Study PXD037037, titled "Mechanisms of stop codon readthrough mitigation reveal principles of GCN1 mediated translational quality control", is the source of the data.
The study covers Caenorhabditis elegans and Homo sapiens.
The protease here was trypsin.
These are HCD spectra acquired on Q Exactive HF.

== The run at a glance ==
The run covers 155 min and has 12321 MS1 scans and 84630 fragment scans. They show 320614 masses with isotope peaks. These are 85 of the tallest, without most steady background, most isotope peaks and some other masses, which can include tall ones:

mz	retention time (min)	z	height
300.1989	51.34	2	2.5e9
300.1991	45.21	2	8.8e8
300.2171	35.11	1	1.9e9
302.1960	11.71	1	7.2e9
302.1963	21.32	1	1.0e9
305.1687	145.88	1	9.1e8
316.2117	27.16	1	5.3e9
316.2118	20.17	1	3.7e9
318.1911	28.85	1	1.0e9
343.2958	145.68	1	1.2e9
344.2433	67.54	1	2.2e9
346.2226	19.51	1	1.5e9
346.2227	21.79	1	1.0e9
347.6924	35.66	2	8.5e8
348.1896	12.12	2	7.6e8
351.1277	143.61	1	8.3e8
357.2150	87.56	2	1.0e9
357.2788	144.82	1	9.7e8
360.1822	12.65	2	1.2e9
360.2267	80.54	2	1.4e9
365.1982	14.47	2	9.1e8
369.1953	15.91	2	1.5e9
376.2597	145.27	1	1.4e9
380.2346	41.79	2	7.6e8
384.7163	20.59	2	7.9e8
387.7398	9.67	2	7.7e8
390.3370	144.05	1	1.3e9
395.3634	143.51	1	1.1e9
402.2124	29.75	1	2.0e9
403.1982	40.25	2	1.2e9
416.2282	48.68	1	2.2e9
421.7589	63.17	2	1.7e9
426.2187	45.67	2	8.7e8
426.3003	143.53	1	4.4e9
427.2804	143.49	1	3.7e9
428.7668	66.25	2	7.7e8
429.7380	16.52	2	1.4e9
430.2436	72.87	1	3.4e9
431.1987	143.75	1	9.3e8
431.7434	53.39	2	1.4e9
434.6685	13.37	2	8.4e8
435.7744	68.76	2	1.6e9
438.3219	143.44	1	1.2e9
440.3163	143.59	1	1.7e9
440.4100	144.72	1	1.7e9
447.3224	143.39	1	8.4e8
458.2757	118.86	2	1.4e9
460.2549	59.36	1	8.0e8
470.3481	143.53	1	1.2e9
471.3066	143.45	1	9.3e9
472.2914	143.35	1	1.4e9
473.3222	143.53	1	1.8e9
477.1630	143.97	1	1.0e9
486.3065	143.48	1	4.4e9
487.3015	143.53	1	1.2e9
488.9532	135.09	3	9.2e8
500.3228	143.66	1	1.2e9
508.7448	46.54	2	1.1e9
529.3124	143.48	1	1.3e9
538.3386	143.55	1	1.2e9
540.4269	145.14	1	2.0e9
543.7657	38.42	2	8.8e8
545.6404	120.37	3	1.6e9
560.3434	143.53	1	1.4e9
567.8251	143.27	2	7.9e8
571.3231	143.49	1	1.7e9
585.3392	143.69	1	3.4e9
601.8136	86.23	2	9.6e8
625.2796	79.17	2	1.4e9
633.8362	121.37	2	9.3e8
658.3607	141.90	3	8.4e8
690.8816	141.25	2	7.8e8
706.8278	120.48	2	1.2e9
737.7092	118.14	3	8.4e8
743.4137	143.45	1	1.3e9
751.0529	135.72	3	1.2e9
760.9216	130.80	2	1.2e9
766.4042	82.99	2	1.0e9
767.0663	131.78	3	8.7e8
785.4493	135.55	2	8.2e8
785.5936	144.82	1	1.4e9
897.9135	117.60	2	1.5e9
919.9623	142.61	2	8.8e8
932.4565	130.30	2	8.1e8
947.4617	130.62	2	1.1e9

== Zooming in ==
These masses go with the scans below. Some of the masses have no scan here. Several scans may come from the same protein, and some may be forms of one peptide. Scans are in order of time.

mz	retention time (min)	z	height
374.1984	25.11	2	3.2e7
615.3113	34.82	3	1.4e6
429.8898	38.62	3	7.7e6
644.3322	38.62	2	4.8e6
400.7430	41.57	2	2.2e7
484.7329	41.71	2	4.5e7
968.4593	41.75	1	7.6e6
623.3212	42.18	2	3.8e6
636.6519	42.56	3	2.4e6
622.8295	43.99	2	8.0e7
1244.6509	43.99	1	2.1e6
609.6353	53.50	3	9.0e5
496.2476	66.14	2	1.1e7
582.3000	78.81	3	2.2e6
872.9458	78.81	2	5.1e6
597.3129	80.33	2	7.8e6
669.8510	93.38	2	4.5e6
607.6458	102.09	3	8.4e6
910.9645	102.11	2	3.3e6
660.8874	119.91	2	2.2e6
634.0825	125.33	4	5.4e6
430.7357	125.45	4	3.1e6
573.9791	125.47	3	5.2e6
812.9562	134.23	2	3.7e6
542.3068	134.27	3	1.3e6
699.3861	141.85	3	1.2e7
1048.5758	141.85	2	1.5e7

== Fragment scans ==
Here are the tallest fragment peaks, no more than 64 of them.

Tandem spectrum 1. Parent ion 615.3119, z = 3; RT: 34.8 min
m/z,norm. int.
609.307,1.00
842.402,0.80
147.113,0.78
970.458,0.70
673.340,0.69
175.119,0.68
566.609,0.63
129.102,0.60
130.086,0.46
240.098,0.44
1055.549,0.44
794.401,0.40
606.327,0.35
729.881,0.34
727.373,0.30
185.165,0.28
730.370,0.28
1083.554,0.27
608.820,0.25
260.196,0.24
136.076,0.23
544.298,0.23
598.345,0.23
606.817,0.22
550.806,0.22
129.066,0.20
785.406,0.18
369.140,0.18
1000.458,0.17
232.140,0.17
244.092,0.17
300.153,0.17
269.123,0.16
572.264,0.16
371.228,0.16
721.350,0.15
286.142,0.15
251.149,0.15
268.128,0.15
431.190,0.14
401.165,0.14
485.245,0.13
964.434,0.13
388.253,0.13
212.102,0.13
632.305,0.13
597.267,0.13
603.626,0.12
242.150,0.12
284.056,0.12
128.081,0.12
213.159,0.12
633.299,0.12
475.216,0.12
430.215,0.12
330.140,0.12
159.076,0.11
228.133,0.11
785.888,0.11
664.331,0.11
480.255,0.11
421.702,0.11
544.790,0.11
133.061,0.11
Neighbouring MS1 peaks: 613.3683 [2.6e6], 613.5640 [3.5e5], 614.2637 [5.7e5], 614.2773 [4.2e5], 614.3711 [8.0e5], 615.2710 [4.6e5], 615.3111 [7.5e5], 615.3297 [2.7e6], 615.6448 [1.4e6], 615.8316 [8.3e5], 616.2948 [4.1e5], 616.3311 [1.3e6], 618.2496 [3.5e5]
Peak assignments: y(1) +K = 147.11 | y(8) 2+ = 544.30 | y(9) 2+ +E = 608.82 | y(10) 2+ +E = 673.34 | y(11) 2+ +I = 729.88 | y(12) 2+ +E = 794.40 | y(1)-H2O = 129.10 | y(1)-NH3 = 130.09 | y(10)-H2O 2+ = 664.33 | y(12)-NH3 2+ = 785.89 | b(2)-NH3 = 240.10 | b(3)-NH3 = 369.14 | prec-H2O 3+ = 609.31
Peptide: QQEIEEQRLEEERK
Reliability: 0.90
Runners-up: -
Looks chimeric with: ERAQLEDQIK, 2+, precursor 615.33. Ions: y(2) = 260.20 | y(3) = 388.25 | b(4) = 485.25 | b(6) = 727.37 | b(7) = 842.40 | b(8) = 970.46

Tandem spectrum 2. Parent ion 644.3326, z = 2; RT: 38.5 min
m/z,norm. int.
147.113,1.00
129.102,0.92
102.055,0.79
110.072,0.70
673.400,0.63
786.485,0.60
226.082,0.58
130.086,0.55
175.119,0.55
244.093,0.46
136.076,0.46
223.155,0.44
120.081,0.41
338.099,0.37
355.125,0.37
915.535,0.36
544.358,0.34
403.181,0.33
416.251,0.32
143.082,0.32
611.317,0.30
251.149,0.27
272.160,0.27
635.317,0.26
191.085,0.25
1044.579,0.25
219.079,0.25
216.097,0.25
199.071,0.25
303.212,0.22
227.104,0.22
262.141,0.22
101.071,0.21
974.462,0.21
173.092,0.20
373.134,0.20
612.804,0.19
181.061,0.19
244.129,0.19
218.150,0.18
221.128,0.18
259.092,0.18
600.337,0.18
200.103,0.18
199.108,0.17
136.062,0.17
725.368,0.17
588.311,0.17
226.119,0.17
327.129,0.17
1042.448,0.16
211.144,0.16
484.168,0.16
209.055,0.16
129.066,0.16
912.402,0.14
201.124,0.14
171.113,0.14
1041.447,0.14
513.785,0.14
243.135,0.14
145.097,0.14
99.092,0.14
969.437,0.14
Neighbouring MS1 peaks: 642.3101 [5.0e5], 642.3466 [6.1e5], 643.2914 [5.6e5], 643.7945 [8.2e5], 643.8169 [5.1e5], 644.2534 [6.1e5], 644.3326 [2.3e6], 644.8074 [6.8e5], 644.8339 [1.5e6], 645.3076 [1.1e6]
Peak assignments: y(1) +K = 147.11 | y(2) +R = 303.21 | y(4) +QI = 544.36 | y(5) +E = 673.40 | y(6) +L = 786.49 | y(7) +E = 915.54 | y(8) +E = 1044.58 | b(2) +EN = 244.09 | b(3) +E = 373.13 | y(1)-H2O = 129.10 | y(1)-NH3 = 130.09 | y(8)-H2O 2+ = 513.79 | b(2)-H2O = 226.08 | b(3)-H2O = 355.13 | b(4)-H2O = 484.17 | a(1) = 102.06 | a(2) = 216.10 | imm Q = 101.07
Peptide: ENEELEQIRK
Reliability: 0.99
Runners-up: -

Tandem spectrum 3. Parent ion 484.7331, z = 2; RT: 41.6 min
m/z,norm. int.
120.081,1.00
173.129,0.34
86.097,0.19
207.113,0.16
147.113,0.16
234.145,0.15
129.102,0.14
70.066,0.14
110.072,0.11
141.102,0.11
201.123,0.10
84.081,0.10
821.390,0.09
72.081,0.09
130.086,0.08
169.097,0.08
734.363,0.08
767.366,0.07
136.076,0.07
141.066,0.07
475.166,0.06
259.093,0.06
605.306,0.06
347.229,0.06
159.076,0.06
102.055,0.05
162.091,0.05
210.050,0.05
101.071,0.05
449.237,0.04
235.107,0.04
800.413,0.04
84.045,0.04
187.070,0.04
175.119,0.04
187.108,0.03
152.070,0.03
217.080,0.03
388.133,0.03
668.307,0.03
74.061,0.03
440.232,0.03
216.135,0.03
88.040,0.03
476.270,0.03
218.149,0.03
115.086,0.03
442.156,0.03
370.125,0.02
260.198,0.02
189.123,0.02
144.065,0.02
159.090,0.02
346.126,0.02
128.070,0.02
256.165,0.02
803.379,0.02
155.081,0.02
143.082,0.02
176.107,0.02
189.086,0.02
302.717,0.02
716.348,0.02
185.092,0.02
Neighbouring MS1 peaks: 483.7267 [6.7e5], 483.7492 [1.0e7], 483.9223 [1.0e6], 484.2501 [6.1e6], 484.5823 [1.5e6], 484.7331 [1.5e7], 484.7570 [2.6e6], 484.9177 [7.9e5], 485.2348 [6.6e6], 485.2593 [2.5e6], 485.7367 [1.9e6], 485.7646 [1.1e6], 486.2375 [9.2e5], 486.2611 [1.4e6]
Peak assignments: y(1) +K = 147.11 | y(2) +S = 234.15 | y(3) +I = 347.23 | y(4) +E = 476.27 | y(5) +E = 605.31 | y(6) +E = 734.36 | y(7) +S = 821.39 | b(2) +FS = 235.11 | y(1)-H2O = 129.10 | y(1)-NH3 = 130.09 | y(2)-H2O = 216.14 | y(6)-H2O = 716.35 | y(7)-H2O = 803.38 | a(2) = 207.11 | int(IS-CO) = 173.13 | int(SE-CO) = 189.09 | int(IS) = 201.12 | int(SE) = 217.08 | int(EE) = 259.09 | int(SEE) = 346.13 | int(EEE-H2O) = 370.13 | int(EEE) = 388.13 | int(SEEE) = 475.17 | imm E-H2O = 84.05 | imm K-NH3 = 84.08 | imm L/I = 86.10 | imm E = 102.06 | imm F = 120.08
Peptide: FSEEEISK
Reliability: 0.99
Runners-up: -

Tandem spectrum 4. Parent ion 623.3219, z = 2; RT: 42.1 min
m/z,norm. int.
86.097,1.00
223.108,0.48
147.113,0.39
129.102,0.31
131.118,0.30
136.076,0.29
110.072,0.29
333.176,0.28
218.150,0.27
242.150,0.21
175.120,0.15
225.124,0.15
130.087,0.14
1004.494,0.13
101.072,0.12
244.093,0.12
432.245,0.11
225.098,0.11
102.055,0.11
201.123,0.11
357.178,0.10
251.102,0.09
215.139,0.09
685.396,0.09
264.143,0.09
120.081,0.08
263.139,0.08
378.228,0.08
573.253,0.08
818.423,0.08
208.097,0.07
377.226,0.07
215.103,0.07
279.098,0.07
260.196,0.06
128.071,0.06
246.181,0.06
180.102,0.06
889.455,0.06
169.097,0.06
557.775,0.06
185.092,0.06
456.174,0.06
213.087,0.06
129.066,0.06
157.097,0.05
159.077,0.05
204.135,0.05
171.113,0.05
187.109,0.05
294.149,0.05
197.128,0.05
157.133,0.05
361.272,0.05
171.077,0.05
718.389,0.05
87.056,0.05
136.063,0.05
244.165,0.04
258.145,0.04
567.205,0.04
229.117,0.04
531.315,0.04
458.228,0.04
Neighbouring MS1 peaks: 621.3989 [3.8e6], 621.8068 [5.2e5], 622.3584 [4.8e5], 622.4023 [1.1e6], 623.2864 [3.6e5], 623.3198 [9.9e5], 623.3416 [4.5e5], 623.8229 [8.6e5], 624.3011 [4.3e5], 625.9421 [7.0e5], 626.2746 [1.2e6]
Peak assignments: y(1) +K = 147.11 | y(2) +A = 218.15 | y(3) +N[Deamidated] = 333.18 | y(4) +V = 432.25 | y(5) +V = 531.32 | y(8) +GTE = 818.42 | y(10) +DA = 1004.49 | b(2) +IQ = 242.15 | b(3) +D = 357.18 | y(1)-H2O = 129.10 | y(1)-NH3 = 130.09 | y(2)-NH3 = 201.12 | y(11)-H2O 2+ = 557.78 | b(2)-NH3 = 225.12 | int(AG) = 129.07 | int(GT) = 159.08 | int(VN[Deamidated]-CO) = 187.11 | int(VN[Deamidated]) = 215.10 | int(EV) = 229.12 | int(QD) = 244.09 | imm L/I = 86.10 | imm Q = 101.07 | imm E = 102.06
Peptide: IQDAGTEVVN[Deamidated]AK
Reliability: 0.99
Runners-up: -

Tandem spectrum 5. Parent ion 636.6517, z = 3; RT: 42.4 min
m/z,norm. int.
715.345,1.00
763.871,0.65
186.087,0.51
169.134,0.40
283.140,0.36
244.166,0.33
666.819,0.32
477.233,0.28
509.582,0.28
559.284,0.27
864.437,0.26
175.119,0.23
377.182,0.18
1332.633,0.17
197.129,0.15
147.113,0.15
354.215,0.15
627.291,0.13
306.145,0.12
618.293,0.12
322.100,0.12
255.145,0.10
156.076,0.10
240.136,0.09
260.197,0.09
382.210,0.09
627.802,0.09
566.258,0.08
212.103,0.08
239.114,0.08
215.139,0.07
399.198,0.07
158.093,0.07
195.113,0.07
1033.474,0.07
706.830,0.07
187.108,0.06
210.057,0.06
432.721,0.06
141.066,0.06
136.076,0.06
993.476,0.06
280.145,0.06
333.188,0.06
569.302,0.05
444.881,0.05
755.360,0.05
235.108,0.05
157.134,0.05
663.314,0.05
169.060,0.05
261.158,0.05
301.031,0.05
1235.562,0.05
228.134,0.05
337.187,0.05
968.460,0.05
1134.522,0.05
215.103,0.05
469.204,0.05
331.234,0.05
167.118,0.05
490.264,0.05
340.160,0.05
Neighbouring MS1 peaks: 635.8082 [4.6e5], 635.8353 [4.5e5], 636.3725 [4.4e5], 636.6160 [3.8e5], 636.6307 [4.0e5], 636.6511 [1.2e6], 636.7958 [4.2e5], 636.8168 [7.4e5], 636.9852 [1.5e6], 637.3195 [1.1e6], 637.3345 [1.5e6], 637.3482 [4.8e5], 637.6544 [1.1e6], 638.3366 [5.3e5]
Peak assignments: y(1) +R = 175.12 | y(3) +SA = 333.19 | y(5) +PE = 559.28 | y(5) 2+ = 280.15 | y(8) +PAH = 864.44 | y(8) 2+ = 432.72 | y(9) +E = 993.48 | y(11) 2+ +NQ = 618.29 | y(12) +P = 1332.63 | y(12) 2+ = 666.82 | y(13) 2+ +P = 715.35 | y(14) 2+ +P = 763.87 | b(2) +AN = 186.09 | b(3) +P = 283.14 | b(4) +V = 382.21 | y(6)-NH3 2+ = 340.16 | y(13)-NH3 2+ = 706.83 | y(14)-NH3 2+ = 755.36 | b(2)-NH3 = 169.06 | a(2) = 158.09 | a(3) = 255.15 | a(4) = 354.22 | int(PP-CO) = 167.12 | int(PV-CO) = 169.13 | int(PP) = 195.11 | int(PV) = 197.13 | int(NP) = 212.10 | int(PNQE) = 469.20 | int(PPNQE) = 566.26 | int(PPPNQE) = 663.31
Peptide: ANPVPPPNQEPAHPESAR
Reliability: 0.99
Runners-up: -

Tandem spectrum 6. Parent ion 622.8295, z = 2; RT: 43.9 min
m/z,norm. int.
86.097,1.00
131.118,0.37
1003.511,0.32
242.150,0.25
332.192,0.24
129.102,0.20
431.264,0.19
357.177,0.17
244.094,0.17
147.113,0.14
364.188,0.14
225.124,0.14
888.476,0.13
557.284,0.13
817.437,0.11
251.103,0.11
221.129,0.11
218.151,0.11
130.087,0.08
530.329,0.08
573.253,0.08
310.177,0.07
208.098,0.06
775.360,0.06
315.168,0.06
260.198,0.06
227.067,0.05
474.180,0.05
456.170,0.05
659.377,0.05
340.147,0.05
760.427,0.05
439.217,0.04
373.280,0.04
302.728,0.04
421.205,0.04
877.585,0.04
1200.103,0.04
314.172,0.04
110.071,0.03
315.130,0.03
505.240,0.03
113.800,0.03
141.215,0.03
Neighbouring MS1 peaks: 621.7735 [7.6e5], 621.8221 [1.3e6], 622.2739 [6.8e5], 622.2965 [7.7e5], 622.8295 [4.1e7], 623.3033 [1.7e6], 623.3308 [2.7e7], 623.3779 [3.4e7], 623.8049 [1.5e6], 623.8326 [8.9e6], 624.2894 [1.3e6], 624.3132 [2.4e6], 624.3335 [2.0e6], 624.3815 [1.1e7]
Relative to scan 4, the neutral mass is about 0.98 Da lighter. Recurring here: that scan's b(2), b(3), y(1) and y(2). Shifted by that mass: scan 4's y(3) to 332.19, y(4) to 431.26, y(5) to 530.33, y(8) to 817.44, y(10) to 1003.51.
Peak assignments: y(1) +K = 147.11 | y(2) +A = 218.15 | y(3) +N = 332.19 | y(4) +V = 431.26 | y(5) +V = 530.33 | y(6) +E = 659.38 | y(7) +T = 760.43 | y(8) +G = 817.44 | y(9) +A = 888.48 | y(10) +D = 1003.51 | b(2) +IQ = 242.15 | b(3) +D = 357.18 | y(1)-H2O = 129.10 | y(1)-NH3 = 130.09 | y(3)-NH3 = 315.17 | y(11)-H2O 2+ = 557.28 | b(2)-NH3 = 225.12 | b(3)-NH3 = 340.15 | int(QD) = 244.09 | int(QDA) = 315.13 | imm L/I = 86.10
Peptide: IQDAGTEVVNAK
Reliability: 0.99
Runners-up: -

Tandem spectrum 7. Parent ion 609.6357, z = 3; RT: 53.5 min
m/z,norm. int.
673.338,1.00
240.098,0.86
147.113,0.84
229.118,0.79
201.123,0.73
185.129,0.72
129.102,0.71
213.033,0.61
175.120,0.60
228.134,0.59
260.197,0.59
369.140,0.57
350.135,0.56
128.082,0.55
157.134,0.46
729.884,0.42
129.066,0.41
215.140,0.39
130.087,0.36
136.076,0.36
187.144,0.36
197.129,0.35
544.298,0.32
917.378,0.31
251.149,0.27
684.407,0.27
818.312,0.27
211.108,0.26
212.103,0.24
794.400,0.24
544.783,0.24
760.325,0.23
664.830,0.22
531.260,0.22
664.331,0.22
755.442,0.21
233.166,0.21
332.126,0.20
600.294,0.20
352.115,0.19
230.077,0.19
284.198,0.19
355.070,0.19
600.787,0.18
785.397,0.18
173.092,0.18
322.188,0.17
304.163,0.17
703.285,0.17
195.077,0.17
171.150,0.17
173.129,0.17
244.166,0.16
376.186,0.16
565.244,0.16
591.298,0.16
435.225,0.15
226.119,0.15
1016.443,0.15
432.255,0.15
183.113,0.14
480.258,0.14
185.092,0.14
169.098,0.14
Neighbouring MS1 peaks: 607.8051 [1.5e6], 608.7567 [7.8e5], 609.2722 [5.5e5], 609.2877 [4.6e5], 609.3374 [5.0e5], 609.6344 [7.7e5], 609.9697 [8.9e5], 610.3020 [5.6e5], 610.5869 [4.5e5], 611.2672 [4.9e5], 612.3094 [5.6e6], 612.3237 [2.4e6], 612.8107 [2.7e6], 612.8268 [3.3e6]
Relative to scan 1, the neutral mass is about 17.03 Da lighter. Recurring here: scan 1's y(1), y(8) 2+, y(10) 2+, y(11) 2+ and y(12) 2+.
Peak assignments: y(1) +K = 147.11 | y(3) +ER = 432.26 | y(8) 2+ = 544.30 | y(10) 2+ +EE = 673.34 | y(11) 2+ +I = 729.88 | y(12) 2+ +E = 794.40 | b(2) +[Gln->pyro-Glu]-QQ = 240.10 | b(3) +E = 369.14 | y(1)-H2O = 129.10 | y(1)-NH3 = 130.09 | y(10)-H2O 2+ = 664.33 | y(10)-NH3 2+ = 664.83 | y(12)-H2O 2+ = 785.40 | b(3)-NH3 = 352.12 | a(2) = 212.10
Peptide: [Gln->pyro-Glu]-QQEIEEQRLEEERK
Reliability: 0.99
Runners-up: -

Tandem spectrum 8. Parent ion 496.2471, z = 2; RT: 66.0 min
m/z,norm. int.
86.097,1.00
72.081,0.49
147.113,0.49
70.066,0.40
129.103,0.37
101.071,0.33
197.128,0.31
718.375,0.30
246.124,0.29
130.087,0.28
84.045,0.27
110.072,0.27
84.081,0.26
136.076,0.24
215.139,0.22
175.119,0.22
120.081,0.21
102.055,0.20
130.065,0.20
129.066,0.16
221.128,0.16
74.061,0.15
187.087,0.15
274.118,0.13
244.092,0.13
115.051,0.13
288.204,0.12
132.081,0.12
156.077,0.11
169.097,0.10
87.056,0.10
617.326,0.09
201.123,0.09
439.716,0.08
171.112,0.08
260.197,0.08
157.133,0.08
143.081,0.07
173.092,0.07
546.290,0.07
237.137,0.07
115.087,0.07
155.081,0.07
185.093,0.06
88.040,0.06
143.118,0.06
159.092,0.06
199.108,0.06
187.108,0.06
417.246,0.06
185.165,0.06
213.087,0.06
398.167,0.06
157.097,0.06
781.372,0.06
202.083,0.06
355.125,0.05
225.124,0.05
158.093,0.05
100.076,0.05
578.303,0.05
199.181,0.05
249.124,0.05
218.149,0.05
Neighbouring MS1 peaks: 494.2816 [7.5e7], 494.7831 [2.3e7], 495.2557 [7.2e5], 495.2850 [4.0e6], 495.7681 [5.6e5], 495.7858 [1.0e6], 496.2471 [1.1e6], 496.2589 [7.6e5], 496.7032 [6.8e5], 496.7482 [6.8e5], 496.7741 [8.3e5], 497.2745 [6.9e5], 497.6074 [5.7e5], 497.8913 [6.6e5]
Peak assignments: y(1) +R = 175.12 | y(2) +L = 288.20 | y(3) +E = 417.25 | y(4) +E = 546.29 | y(5) +A = 617.33 | y(6) +T = 718.38 | b(2) +SW = 274.12 | y(1)-NH3 = 158.09 | a(2) = 246.12 | imm T = 74.06 | imm E-H2O = 84.05 | imm L/I = 86.10 | imm E = 102.06 | imm W = 159.09
Peptide: SWTAEELR
Reliability: 0.99
Runners-up: -

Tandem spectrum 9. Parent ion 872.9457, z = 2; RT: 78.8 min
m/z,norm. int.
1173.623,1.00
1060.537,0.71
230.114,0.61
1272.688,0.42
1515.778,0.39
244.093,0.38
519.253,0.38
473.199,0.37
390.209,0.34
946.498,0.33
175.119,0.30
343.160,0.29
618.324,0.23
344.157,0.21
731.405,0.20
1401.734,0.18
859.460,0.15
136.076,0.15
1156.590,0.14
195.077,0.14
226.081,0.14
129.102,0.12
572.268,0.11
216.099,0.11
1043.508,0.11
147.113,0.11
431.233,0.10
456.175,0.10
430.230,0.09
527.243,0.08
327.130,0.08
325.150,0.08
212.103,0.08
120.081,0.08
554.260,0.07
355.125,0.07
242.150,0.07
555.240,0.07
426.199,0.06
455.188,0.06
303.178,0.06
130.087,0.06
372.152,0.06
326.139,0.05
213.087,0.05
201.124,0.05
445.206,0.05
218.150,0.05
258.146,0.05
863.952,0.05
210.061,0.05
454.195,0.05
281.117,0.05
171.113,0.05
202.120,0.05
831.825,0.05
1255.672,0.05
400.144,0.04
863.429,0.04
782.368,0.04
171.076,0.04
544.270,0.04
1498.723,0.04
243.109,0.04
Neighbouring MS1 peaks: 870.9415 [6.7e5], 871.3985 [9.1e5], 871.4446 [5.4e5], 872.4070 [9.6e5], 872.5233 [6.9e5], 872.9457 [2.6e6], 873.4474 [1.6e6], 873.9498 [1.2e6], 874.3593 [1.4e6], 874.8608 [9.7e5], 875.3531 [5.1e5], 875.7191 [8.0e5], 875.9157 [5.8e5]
Peak assignments: y(1) +R = 175.12 | y(2) +Q = 303.18 | y(3) +S = 390.21 | y(4) +E = 519.25 | y(5) +V = 618.32 | y(6) +L = 731.41 | y(7) +Q = 859.46 | y(8) +S = 946.50 | y(9) +N = 1060.54 | y(10) +L = 1173.62 | y(11) +V = 1272.69 | y(12) +E = 1401.73 | y(13) +N = 1515.78 | b(2) +TQ = 230.11 | b(3) +N = 344.16 | b(4) +E = 473.20 | b(5) +V = 572.27 | y(9)-NH3 = 1043.51 | y(10)-NH3 = 1156.59 | y(11)-NH3 = 1255.67 | b(2)-H2O = 212.10 | b(2)-NH3 = 213.09 | b(3)-NH3 = 327.13 | b(4)-H2O = 455.19 | b(4)-NH3 = 456.18 | b(5)-H2O = 554.26 | b(5)-NH3 = 555.24 | b(7)-NH3 = 782.37 | a(2) = 202.12 | a(4) = 445.21 | a(5) = 544.27 | int(SQ) = 216.10 | int(NE-H2O) = 226.08 | int(QL) = 242.15 | int(QN) = 243.11 | int(NE) = 244.09 | int(NEV-H2O) = 325.15 | int(NEV) = 343.16 | int(QNE) = 372.15
Peptide: TQNEVLNSQLVESQR
Reliability: 0.99
Runners-up: -

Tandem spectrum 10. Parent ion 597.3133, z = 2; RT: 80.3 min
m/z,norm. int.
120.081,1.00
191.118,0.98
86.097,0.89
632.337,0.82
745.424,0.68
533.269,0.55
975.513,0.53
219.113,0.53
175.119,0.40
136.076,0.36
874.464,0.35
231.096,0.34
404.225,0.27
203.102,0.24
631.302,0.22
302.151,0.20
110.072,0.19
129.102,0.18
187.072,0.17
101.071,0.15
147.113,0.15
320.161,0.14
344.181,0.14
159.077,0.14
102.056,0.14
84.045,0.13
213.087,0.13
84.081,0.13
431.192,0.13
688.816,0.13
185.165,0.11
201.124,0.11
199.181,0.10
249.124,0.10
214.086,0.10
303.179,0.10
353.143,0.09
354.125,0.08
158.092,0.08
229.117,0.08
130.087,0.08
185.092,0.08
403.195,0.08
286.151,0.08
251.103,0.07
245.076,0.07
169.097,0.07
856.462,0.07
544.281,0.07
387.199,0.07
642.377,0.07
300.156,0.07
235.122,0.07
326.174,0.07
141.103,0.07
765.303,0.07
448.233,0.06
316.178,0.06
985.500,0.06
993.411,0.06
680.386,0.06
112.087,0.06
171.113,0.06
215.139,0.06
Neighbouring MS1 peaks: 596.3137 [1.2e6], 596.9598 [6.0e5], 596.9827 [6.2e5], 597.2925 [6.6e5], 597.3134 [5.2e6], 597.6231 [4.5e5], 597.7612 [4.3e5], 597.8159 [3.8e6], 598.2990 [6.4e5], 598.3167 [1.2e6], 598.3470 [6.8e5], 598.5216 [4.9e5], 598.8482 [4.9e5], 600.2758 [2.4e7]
Peak assignments: y(1) +R = 175.12 | y(2) +Q = 303.18 | y(3) +T = 404.23 | y(4) +E = 533.27 | y(5) +V = 632.34 | y(6) +L = 745.42 | y(7) +E = 874.46 | y(8) +T = 975.51 | b(2) +AF = 219.11 | b(3) +T = 320.16 | y(1)-NH3 = 158.09 | y(2)-NH3 = 286.15 | y(3)-NH3 = 387.20 | y(7)-H2O = 856.46 | b(3)-H2O = 302.15 | b(4)-H2O = 431.19 | b(5)-H2O = 544.28 | a(2) = 191.12 | int(VE-CO) = 201.12 | int(TE-CO) = 203.10 | int(TE-H2O) = 213.09 | int(VE) = 229.12 | int(TE) = 231.10 | int(FT) = 249.12 | int(TEL-H2O) = 326.17 | int(TEL) = 344.18 | imm E-H2O = 84.05 | imm L/I = 86.10 | imm Q = 101.07 | imm E = 102.06 | imm R-NH3 = 112.09 | imm F = 120.08
Peptide: AFTELVETQR
Reliability: 0.99
Runners-up: -

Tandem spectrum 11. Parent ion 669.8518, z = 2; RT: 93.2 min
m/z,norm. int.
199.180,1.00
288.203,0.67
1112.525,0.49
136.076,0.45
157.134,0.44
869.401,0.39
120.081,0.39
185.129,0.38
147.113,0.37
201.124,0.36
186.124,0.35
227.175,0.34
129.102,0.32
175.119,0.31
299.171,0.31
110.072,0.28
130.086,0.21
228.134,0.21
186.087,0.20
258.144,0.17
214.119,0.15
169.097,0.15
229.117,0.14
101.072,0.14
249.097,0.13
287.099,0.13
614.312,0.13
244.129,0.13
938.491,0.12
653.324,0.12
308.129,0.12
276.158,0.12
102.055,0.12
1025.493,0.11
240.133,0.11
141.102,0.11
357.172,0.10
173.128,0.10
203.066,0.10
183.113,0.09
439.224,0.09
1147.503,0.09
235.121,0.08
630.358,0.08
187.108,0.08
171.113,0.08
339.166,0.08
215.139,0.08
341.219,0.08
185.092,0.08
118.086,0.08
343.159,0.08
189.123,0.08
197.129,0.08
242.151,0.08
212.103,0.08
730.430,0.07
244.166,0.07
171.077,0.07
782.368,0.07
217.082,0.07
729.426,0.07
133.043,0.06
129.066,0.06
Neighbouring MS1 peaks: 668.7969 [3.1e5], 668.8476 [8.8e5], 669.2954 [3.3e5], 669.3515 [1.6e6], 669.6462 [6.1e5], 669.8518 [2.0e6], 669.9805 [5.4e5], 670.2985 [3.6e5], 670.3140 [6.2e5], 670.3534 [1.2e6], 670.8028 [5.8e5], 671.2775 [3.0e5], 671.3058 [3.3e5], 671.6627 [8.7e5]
Peak assignments: y(1) +R = 175.12 | y(2) +I = 288.20 | y(5) +YSD = 653.32 | y(6) +E = 782.37 | y(7) +S = 869.40 | y(9) +GV = 1025.49 | y(10) +S = 1112.53 | b(2) +LL = 227.18 | a(2) = 199.18 | int(LSG-H2O) = 240.13 | int(SGV) = 244.13 | int(LSG) = 258.14 | imm E = 102.06 | imm Y = 136.08
Peptide: LLSGVSEYSDIR
Reliability: 0.99
Runners-up: -

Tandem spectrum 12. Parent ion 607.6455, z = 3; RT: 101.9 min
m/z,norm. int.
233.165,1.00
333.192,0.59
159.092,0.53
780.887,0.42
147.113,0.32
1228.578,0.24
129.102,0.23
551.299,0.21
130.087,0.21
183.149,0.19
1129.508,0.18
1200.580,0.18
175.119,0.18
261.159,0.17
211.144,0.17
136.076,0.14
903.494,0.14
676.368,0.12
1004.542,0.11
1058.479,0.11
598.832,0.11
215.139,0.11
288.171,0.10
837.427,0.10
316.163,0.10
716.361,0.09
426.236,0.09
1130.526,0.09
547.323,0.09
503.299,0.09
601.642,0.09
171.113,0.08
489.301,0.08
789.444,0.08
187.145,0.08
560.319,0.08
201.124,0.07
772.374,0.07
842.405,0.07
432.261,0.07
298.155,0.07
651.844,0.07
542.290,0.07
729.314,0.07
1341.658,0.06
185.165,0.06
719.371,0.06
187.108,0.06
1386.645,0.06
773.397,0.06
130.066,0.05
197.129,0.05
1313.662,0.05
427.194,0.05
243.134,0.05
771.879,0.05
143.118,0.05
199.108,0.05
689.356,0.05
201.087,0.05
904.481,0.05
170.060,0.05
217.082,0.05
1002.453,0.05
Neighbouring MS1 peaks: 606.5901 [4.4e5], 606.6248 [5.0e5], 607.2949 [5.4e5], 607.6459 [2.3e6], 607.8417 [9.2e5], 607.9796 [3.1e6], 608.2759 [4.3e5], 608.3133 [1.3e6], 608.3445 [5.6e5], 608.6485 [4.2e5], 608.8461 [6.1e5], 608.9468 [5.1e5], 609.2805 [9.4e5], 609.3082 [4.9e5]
Peak assignments: y(1) +K = 147.11 | y(2) +W = 333.19 | y(3) +V = 432.26 | y(4) +A = 503.30 | y(6) +SE = 719.37 | y(8) +AL = 903.49 | y(11) 2+ +NRE = 651.84 | y(12) 2+ +E = 716.36 | y(13) 2+ +E = 780.89 | y(14) 2+ +I = 837.43 | b(2) +FI = 261.16 | y(1)-H2O = 129.10 | y(1)-NH3 = 130.09 | y(2)-NH3 = 316.16 | y(13)-H2O 2+ = 771.88 | a(2) = 233.17 | prec-H2O 3+ = 601.64 | int(AV-CO) = 143.12 | int(AV) = 171.11 | int(EA) = 201.09 | int(LS) = 201.12 | int(IE-CO) = 215.14 | int(SE) = 217.08 | int(IE) = 243.13 | imm W = 159.09 | y(13)-H2O 2+ isotope = 772.37
Peptide: FIEENREALSEAVWK
Reliability: 0.99
Runners-up: -

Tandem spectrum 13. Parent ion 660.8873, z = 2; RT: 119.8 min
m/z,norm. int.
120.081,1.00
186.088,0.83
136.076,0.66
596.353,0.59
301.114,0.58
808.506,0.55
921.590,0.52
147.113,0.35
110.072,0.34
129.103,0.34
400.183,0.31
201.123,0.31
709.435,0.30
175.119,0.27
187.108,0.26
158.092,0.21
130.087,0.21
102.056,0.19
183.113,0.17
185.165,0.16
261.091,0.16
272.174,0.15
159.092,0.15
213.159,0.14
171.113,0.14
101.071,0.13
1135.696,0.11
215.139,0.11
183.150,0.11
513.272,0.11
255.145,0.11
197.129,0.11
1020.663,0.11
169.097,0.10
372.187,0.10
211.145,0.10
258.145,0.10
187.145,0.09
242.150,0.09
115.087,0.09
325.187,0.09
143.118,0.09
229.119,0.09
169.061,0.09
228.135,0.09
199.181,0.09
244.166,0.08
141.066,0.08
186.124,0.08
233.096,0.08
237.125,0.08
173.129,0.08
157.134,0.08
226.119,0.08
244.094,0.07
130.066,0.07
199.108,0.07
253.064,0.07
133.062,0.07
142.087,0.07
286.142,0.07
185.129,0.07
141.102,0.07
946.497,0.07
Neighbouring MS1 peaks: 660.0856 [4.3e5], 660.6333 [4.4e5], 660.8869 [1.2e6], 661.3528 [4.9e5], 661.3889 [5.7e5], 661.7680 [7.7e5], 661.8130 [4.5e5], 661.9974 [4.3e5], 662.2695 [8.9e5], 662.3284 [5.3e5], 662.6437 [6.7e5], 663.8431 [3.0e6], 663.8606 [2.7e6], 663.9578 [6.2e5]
Peak assignments: y(1) +R = 175.12 | y(2) +P = 272.17 | y(6) = 596.35 | y(7) +I = 709.44 | y(8) +V = 808.51 | y(9) +I = 921.59 | y(10) +V = 1020.66 | y(11) +D = 1135.70 | b(2) +NA = 186.09 | b(3) +D = 301.11 | b(4) +V = 400.18 | b(5) +I = 513.27 | y(2)-NH3 = 255.15 | b(2)-NH3 = 169.06 | a(2) = 158.09 | a(4) = 372.19 | int(PAG) = 226.12 | int(AGV) = 228.14 | int(ADV) = 286.14 | int(PAGV) = 325.19
Peptide: NADVIVIPAGVPR
Reliability: 0.99
Runners-up: -

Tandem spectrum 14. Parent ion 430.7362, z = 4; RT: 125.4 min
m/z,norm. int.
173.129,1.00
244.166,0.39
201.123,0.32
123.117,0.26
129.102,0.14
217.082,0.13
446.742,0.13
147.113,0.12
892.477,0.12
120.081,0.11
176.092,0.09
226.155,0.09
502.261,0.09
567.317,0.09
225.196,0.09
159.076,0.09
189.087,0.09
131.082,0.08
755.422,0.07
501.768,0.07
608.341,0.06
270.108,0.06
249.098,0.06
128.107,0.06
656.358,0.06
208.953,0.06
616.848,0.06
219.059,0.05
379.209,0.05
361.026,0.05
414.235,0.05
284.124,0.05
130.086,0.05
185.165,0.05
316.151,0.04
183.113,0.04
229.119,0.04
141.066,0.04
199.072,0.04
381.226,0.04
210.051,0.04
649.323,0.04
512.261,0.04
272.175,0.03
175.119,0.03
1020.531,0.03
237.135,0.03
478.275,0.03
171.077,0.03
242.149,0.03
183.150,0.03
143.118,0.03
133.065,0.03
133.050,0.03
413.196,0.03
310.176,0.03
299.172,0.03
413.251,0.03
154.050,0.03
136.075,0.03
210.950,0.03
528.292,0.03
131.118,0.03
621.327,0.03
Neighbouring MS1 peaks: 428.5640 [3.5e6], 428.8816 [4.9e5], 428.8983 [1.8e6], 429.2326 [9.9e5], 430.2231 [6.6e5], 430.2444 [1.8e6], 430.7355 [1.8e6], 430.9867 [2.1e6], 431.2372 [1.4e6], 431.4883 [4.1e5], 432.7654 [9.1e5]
Peak assignments: y(1) +K = 147.11 | y(2) +P = 244.17 | y(3) +H = 381.23 | y(4) +F = 528.29 | y(5) +Q = 656.36 | y(6) +V = 755.42 | y(7) +H = 892.48 | y(7) 2+ = 446.74 | y(8) +Q = 1020.53 | y(9) 2+ +L = 567.32 | y(10) 2+ +V = 616.85 | b(2) +SL = 201.12 | y(1)-H2O = 129.10 | y(1)-NH3 = 130.09 | y(2)-H2O = 226.16 | y(8)-NH3 2+ = 502.26 | y(10)-NH3 2+ = 608.34 | b(2)-H2O = 183.11 | a(2) = 173.13 | int(AS-CO) = 131.08 | int(AS-H2O) = 141.07 | int(AS) = 159.08 | int(SE-CO) = 189.09 | int(SE-H2O) = 199.07 | int(SE) = 217.08 | int(EV) = 229.12 | int(HV) = 237.14 | int(LQ) = 242.15 | int(SEV) = 316.15 | int(LQH) = 379.21 | int(QFH) = 413.20 | int(VLQH) = 478.28 | int(HVQF) = 512.26 | imm F = 120.08
Peptide: SLASEVLQHVQFHPK
Reliability: 0.99
Runners-up: -

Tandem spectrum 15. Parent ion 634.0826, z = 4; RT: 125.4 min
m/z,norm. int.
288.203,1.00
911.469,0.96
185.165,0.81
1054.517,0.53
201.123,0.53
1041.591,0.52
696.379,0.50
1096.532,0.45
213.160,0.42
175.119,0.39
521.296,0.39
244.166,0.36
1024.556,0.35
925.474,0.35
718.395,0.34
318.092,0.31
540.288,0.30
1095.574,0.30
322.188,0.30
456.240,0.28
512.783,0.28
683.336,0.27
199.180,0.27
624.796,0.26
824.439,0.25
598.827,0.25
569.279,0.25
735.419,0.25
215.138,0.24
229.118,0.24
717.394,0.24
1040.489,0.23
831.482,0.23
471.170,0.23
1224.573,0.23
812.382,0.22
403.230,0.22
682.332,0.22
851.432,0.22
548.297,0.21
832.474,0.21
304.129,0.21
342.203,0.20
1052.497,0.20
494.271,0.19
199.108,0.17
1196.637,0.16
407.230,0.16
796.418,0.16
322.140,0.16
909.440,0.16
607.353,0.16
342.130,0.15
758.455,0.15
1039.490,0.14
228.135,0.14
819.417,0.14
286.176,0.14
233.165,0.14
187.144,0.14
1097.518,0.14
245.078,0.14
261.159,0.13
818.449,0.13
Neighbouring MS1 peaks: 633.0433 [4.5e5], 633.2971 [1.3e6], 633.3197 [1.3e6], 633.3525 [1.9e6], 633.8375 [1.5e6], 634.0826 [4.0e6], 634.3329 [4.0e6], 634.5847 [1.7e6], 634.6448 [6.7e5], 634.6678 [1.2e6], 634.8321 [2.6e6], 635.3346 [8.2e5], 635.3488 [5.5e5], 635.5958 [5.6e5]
Peak assignments: y(1) +R = 175.12 | y(2) +I = 288.20 | y(3) +D = 403.23 | y(4) +H = 540.29 | y(6) +GV = 696.38 | y(7) +Q = 824.44 | y(8) +S = 911.47 | y(8) 2+ = 456.24 | y(9) +I = 1024.56 | y(9) 2+ = 512.78 | y(10) +A = 1095.57 | y(10) 2+ = 548.30 | y(11) +T = 1196.64 | y(11) 2+ = 598.83 | b(3) +TAI = 286.18 | b(5) +AH = 494.27 | b(6) +L = 607.35 | b(7) +Q = 735.42 | b(12) = 1224.57 | b(7)-H2O = 717.39 | b(7)-NH3 = 718.40 | b(8)-H2O = 818.45 | int(SDD) = 318.09 | int(IAH) = 322.19
Peptide: TAIAHLQTASDDITAISQGVHDIR
Reliability: 0.99
Runners-up: -

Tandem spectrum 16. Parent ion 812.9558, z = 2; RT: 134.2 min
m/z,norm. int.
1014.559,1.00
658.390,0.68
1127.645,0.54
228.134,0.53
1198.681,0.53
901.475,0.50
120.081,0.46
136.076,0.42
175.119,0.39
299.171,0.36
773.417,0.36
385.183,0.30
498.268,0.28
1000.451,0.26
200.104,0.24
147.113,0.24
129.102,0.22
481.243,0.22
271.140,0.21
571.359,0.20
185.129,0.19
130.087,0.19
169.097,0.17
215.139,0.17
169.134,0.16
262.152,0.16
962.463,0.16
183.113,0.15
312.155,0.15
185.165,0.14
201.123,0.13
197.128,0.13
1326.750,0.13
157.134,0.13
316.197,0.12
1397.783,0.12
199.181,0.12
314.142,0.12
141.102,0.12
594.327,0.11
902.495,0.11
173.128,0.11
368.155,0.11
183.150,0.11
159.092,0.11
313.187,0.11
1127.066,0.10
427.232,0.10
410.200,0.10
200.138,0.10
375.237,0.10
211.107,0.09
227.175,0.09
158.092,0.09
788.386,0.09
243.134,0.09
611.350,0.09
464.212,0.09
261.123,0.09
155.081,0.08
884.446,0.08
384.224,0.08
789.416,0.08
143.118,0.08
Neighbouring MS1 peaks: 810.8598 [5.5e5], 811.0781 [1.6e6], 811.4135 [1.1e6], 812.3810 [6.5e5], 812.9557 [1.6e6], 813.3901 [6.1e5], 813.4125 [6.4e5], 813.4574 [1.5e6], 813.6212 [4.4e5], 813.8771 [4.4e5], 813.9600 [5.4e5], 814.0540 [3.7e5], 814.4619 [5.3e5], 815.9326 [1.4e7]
Peak assignments: y(1) +R = 175.12 | y(2) +S = 262.15 | y(3) +L = 375.24 | y(5) +PV = 571.36 | y(6) +S = 658.39 | y(7) +D = 773.42 | y(8) +Q = 901.48 | y(9) +L = 1014.56 | y(10) +I = 1127.65 | y(11) +A = 1198.68 | y(12) +Q = 1326.75 | y(13) +A = 1397.78 | b(2) +IN = 228.13 | b(3) +A = 299.17 | b(4) +Q = 427.23 | b(5) +A = 498.27 | b(6) +I = 611.35 | y(1)-NH3 = 158.09 | y(8)-NH3 = 884.45 | b(2)-NH3 = 211.11 | b(4)-NH3 = 410.20 | b(5)-NH3 = 481.24 | b(6)-NH3 = 594.33 | a(2) = 200.14 | int(AI-CO) = 157.13 | int(PV-CO) = 169.13 | int(LS-CO) = 173.13 | int(LS-H2O) = 183.11 | int(AI) = 185.13 | int(PV) = 197.13 | int(IL-CO) = 199.18 | int(AQ) = 200.10 | int(LS) = 201.12 | int(IL) = 227.18 | int(AQA) = 271.14 | int(QAI) = 313.19 | int(AQAI) = 384.22 | int(NAQA) = 385.18
Peptide: INAQAILQDSPVLSR
Reliability: 0.99
Runners-up: -

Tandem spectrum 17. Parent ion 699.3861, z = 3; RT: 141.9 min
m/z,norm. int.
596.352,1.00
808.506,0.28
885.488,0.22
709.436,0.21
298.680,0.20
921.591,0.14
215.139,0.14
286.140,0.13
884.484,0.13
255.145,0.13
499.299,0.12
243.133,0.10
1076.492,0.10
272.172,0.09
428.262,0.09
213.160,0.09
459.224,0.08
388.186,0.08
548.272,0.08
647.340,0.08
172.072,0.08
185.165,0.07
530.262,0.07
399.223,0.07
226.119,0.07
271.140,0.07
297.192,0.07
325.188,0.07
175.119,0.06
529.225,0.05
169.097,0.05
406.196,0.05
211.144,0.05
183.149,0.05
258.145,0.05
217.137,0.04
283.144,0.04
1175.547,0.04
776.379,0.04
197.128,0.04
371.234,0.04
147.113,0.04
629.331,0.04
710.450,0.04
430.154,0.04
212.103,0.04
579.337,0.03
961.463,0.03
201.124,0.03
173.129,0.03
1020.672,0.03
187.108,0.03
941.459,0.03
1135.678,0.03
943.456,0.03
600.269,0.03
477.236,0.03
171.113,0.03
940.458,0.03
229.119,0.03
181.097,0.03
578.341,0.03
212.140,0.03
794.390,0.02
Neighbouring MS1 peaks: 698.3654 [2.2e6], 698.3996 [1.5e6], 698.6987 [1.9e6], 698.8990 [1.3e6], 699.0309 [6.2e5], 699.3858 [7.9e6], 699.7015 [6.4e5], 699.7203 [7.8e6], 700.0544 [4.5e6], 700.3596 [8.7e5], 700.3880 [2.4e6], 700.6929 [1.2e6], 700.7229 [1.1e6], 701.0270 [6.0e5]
Against scan 13, this peptide measures about 775.38 Da heavier. Recurring here: that scan's y(1), y(2), y(6), y(7), y(8), y(9) and y(11). Shifted by that mass: that scan's b(2) to 961.46 (b(9) here), b(3) to 1076.49 (b(10) here), b(4) to 1175.55 (b(11) here).
Peak assignments: y(1) +R = 175.12 | y(2) +P = 272.17 | y(4) +GV = 428.26 | y(5) +A = 499.30 | y(6) +P = 596.35 | y(6) 2+ = 298.68 | y(7) +I = 709.44 | y(8) +V = 808.51 | y(9) +I = 921.59 | y(11) +DV = 1135.68 | b(2) +EL = 243.13 | b(3) +Y = 406.20 | b(4) +A = 477.24 | b(5) +A = 548.27 | b(6) +V = 647.34 | b(7) +E = 776.38 | b(9) +NA = 961.46 | b(10) +D = 1076.49 | b(11) +V = 1175.55 | y(2)-NH3 = 255.15 | b(3)-H2O = 388.19 | b(4)-H2O = 459.22 | b(5)-H2O = 530.26 | b(6)-H2O = 629.33 | b(9)-H2O = 943.46 | a(2) = 215.14 | int(PA) = 169.10 | int(AV) = 171.11 | int(IP-CO) = 183.15 | int(VI-CO) = 185.17 | int(VP) = 197.13 | int(VE-CO) = 201.12 | int(IP) = 211.14 | int(VI) = 213.16 | int(PAG) = 226.12 | int(VE) = 229.12 | int(ADV) = 286.14 | int(PAGV) = 325.19 | int(ADVI) = 399.22 | int(ENAD) = 430.15
Peptide: ELYAAVENADVIVIPAGVPR
Reliability: 0.99
Runners-up: -

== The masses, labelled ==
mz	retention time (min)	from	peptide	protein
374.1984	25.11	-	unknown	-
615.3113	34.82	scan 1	QQEIEEQRLEEERK	ubxn-3
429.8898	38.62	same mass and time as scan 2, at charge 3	ENEELEQIRK	tnt-2
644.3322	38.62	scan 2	ENEELEQIRK	tnt-2
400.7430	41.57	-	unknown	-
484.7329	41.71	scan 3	FSEEEISK	mdh-2
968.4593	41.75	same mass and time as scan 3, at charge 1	FSEEEISK	mdh-2
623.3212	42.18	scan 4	IQDAGTEVVN[Deamidated]AK	mdh-2
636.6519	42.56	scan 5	ANPVPPPNQEPAHPESAR	ubxn-3
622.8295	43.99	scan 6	IQDAGTEVVNAK	mdh-2
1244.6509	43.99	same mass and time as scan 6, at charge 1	IQDAGTEVVNAK	mdh-2
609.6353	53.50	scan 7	[Gln->pyro-Glu]-QQEIEEQRLEEERK	ubxn-3
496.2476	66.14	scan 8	SWTAEELR	mrpl-47
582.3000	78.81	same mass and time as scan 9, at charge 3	TQNEVLNSQLVESQR	uso-1
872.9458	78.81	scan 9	TQNEVLNSQLVESQR	uso-1
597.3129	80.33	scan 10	AFTELVETQR	alh-4
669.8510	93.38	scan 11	LLSGVSEYSDIR	ubxn-3
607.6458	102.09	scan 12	FIEENREALSEAVWK	alh-4
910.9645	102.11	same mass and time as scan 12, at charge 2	FIEENREALSEAVWK	alh-4
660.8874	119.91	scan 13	NADVIVIPAGVPR	mdh-2
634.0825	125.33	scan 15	TAIAHLQTASDDITAISQGVHDIR	sec-6
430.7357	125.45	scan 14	SLASEVLQHVQFHPK	sec-6
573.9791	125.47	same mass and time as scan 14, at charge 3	SLASEVLQHVQFHPK	sec-6
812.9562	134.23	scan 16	INAQAILQDSPVLSR	sec-6
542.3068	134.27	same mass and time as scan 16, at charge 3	INAQAILQDSPVLSR	sec-6
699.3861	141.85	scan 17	ELYAAVENADVIVIPAGVPR	mdh-2
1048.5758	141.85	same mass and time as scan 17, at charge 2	ELYAAVENADVIVIPAGVPR	mdh-2

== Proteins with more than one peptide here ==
- Scans 1, 5, 7 and 11: 3 peptides of UBX domain-containing protein 3 (ubxn-3, H2L056). These scans cover residues 175-192, 441-452 and 491-504 of its 613 residues.
- Scans 3, 4, 6, 13 and 17: 4 peptides of Malate dehydrogenase, mitochondrial (mdh-2, O02640). These scans cover residues 89-108, 222-229 and 234-245 of its 341 residues.
- Scans 10 and 12: 2 peptides of Aldehyde dehydrogenase (alh-4, A0A486WWU7). These scans cover residues 2-11 and 35-49 of its 495 residues.
- Scans 14, 15 and 16: 3 peptides of Exocyst complex component 3 (sec-6, Q19262). These scans cover residues 57-80, 367-381 and 742-756 of its 796 residues.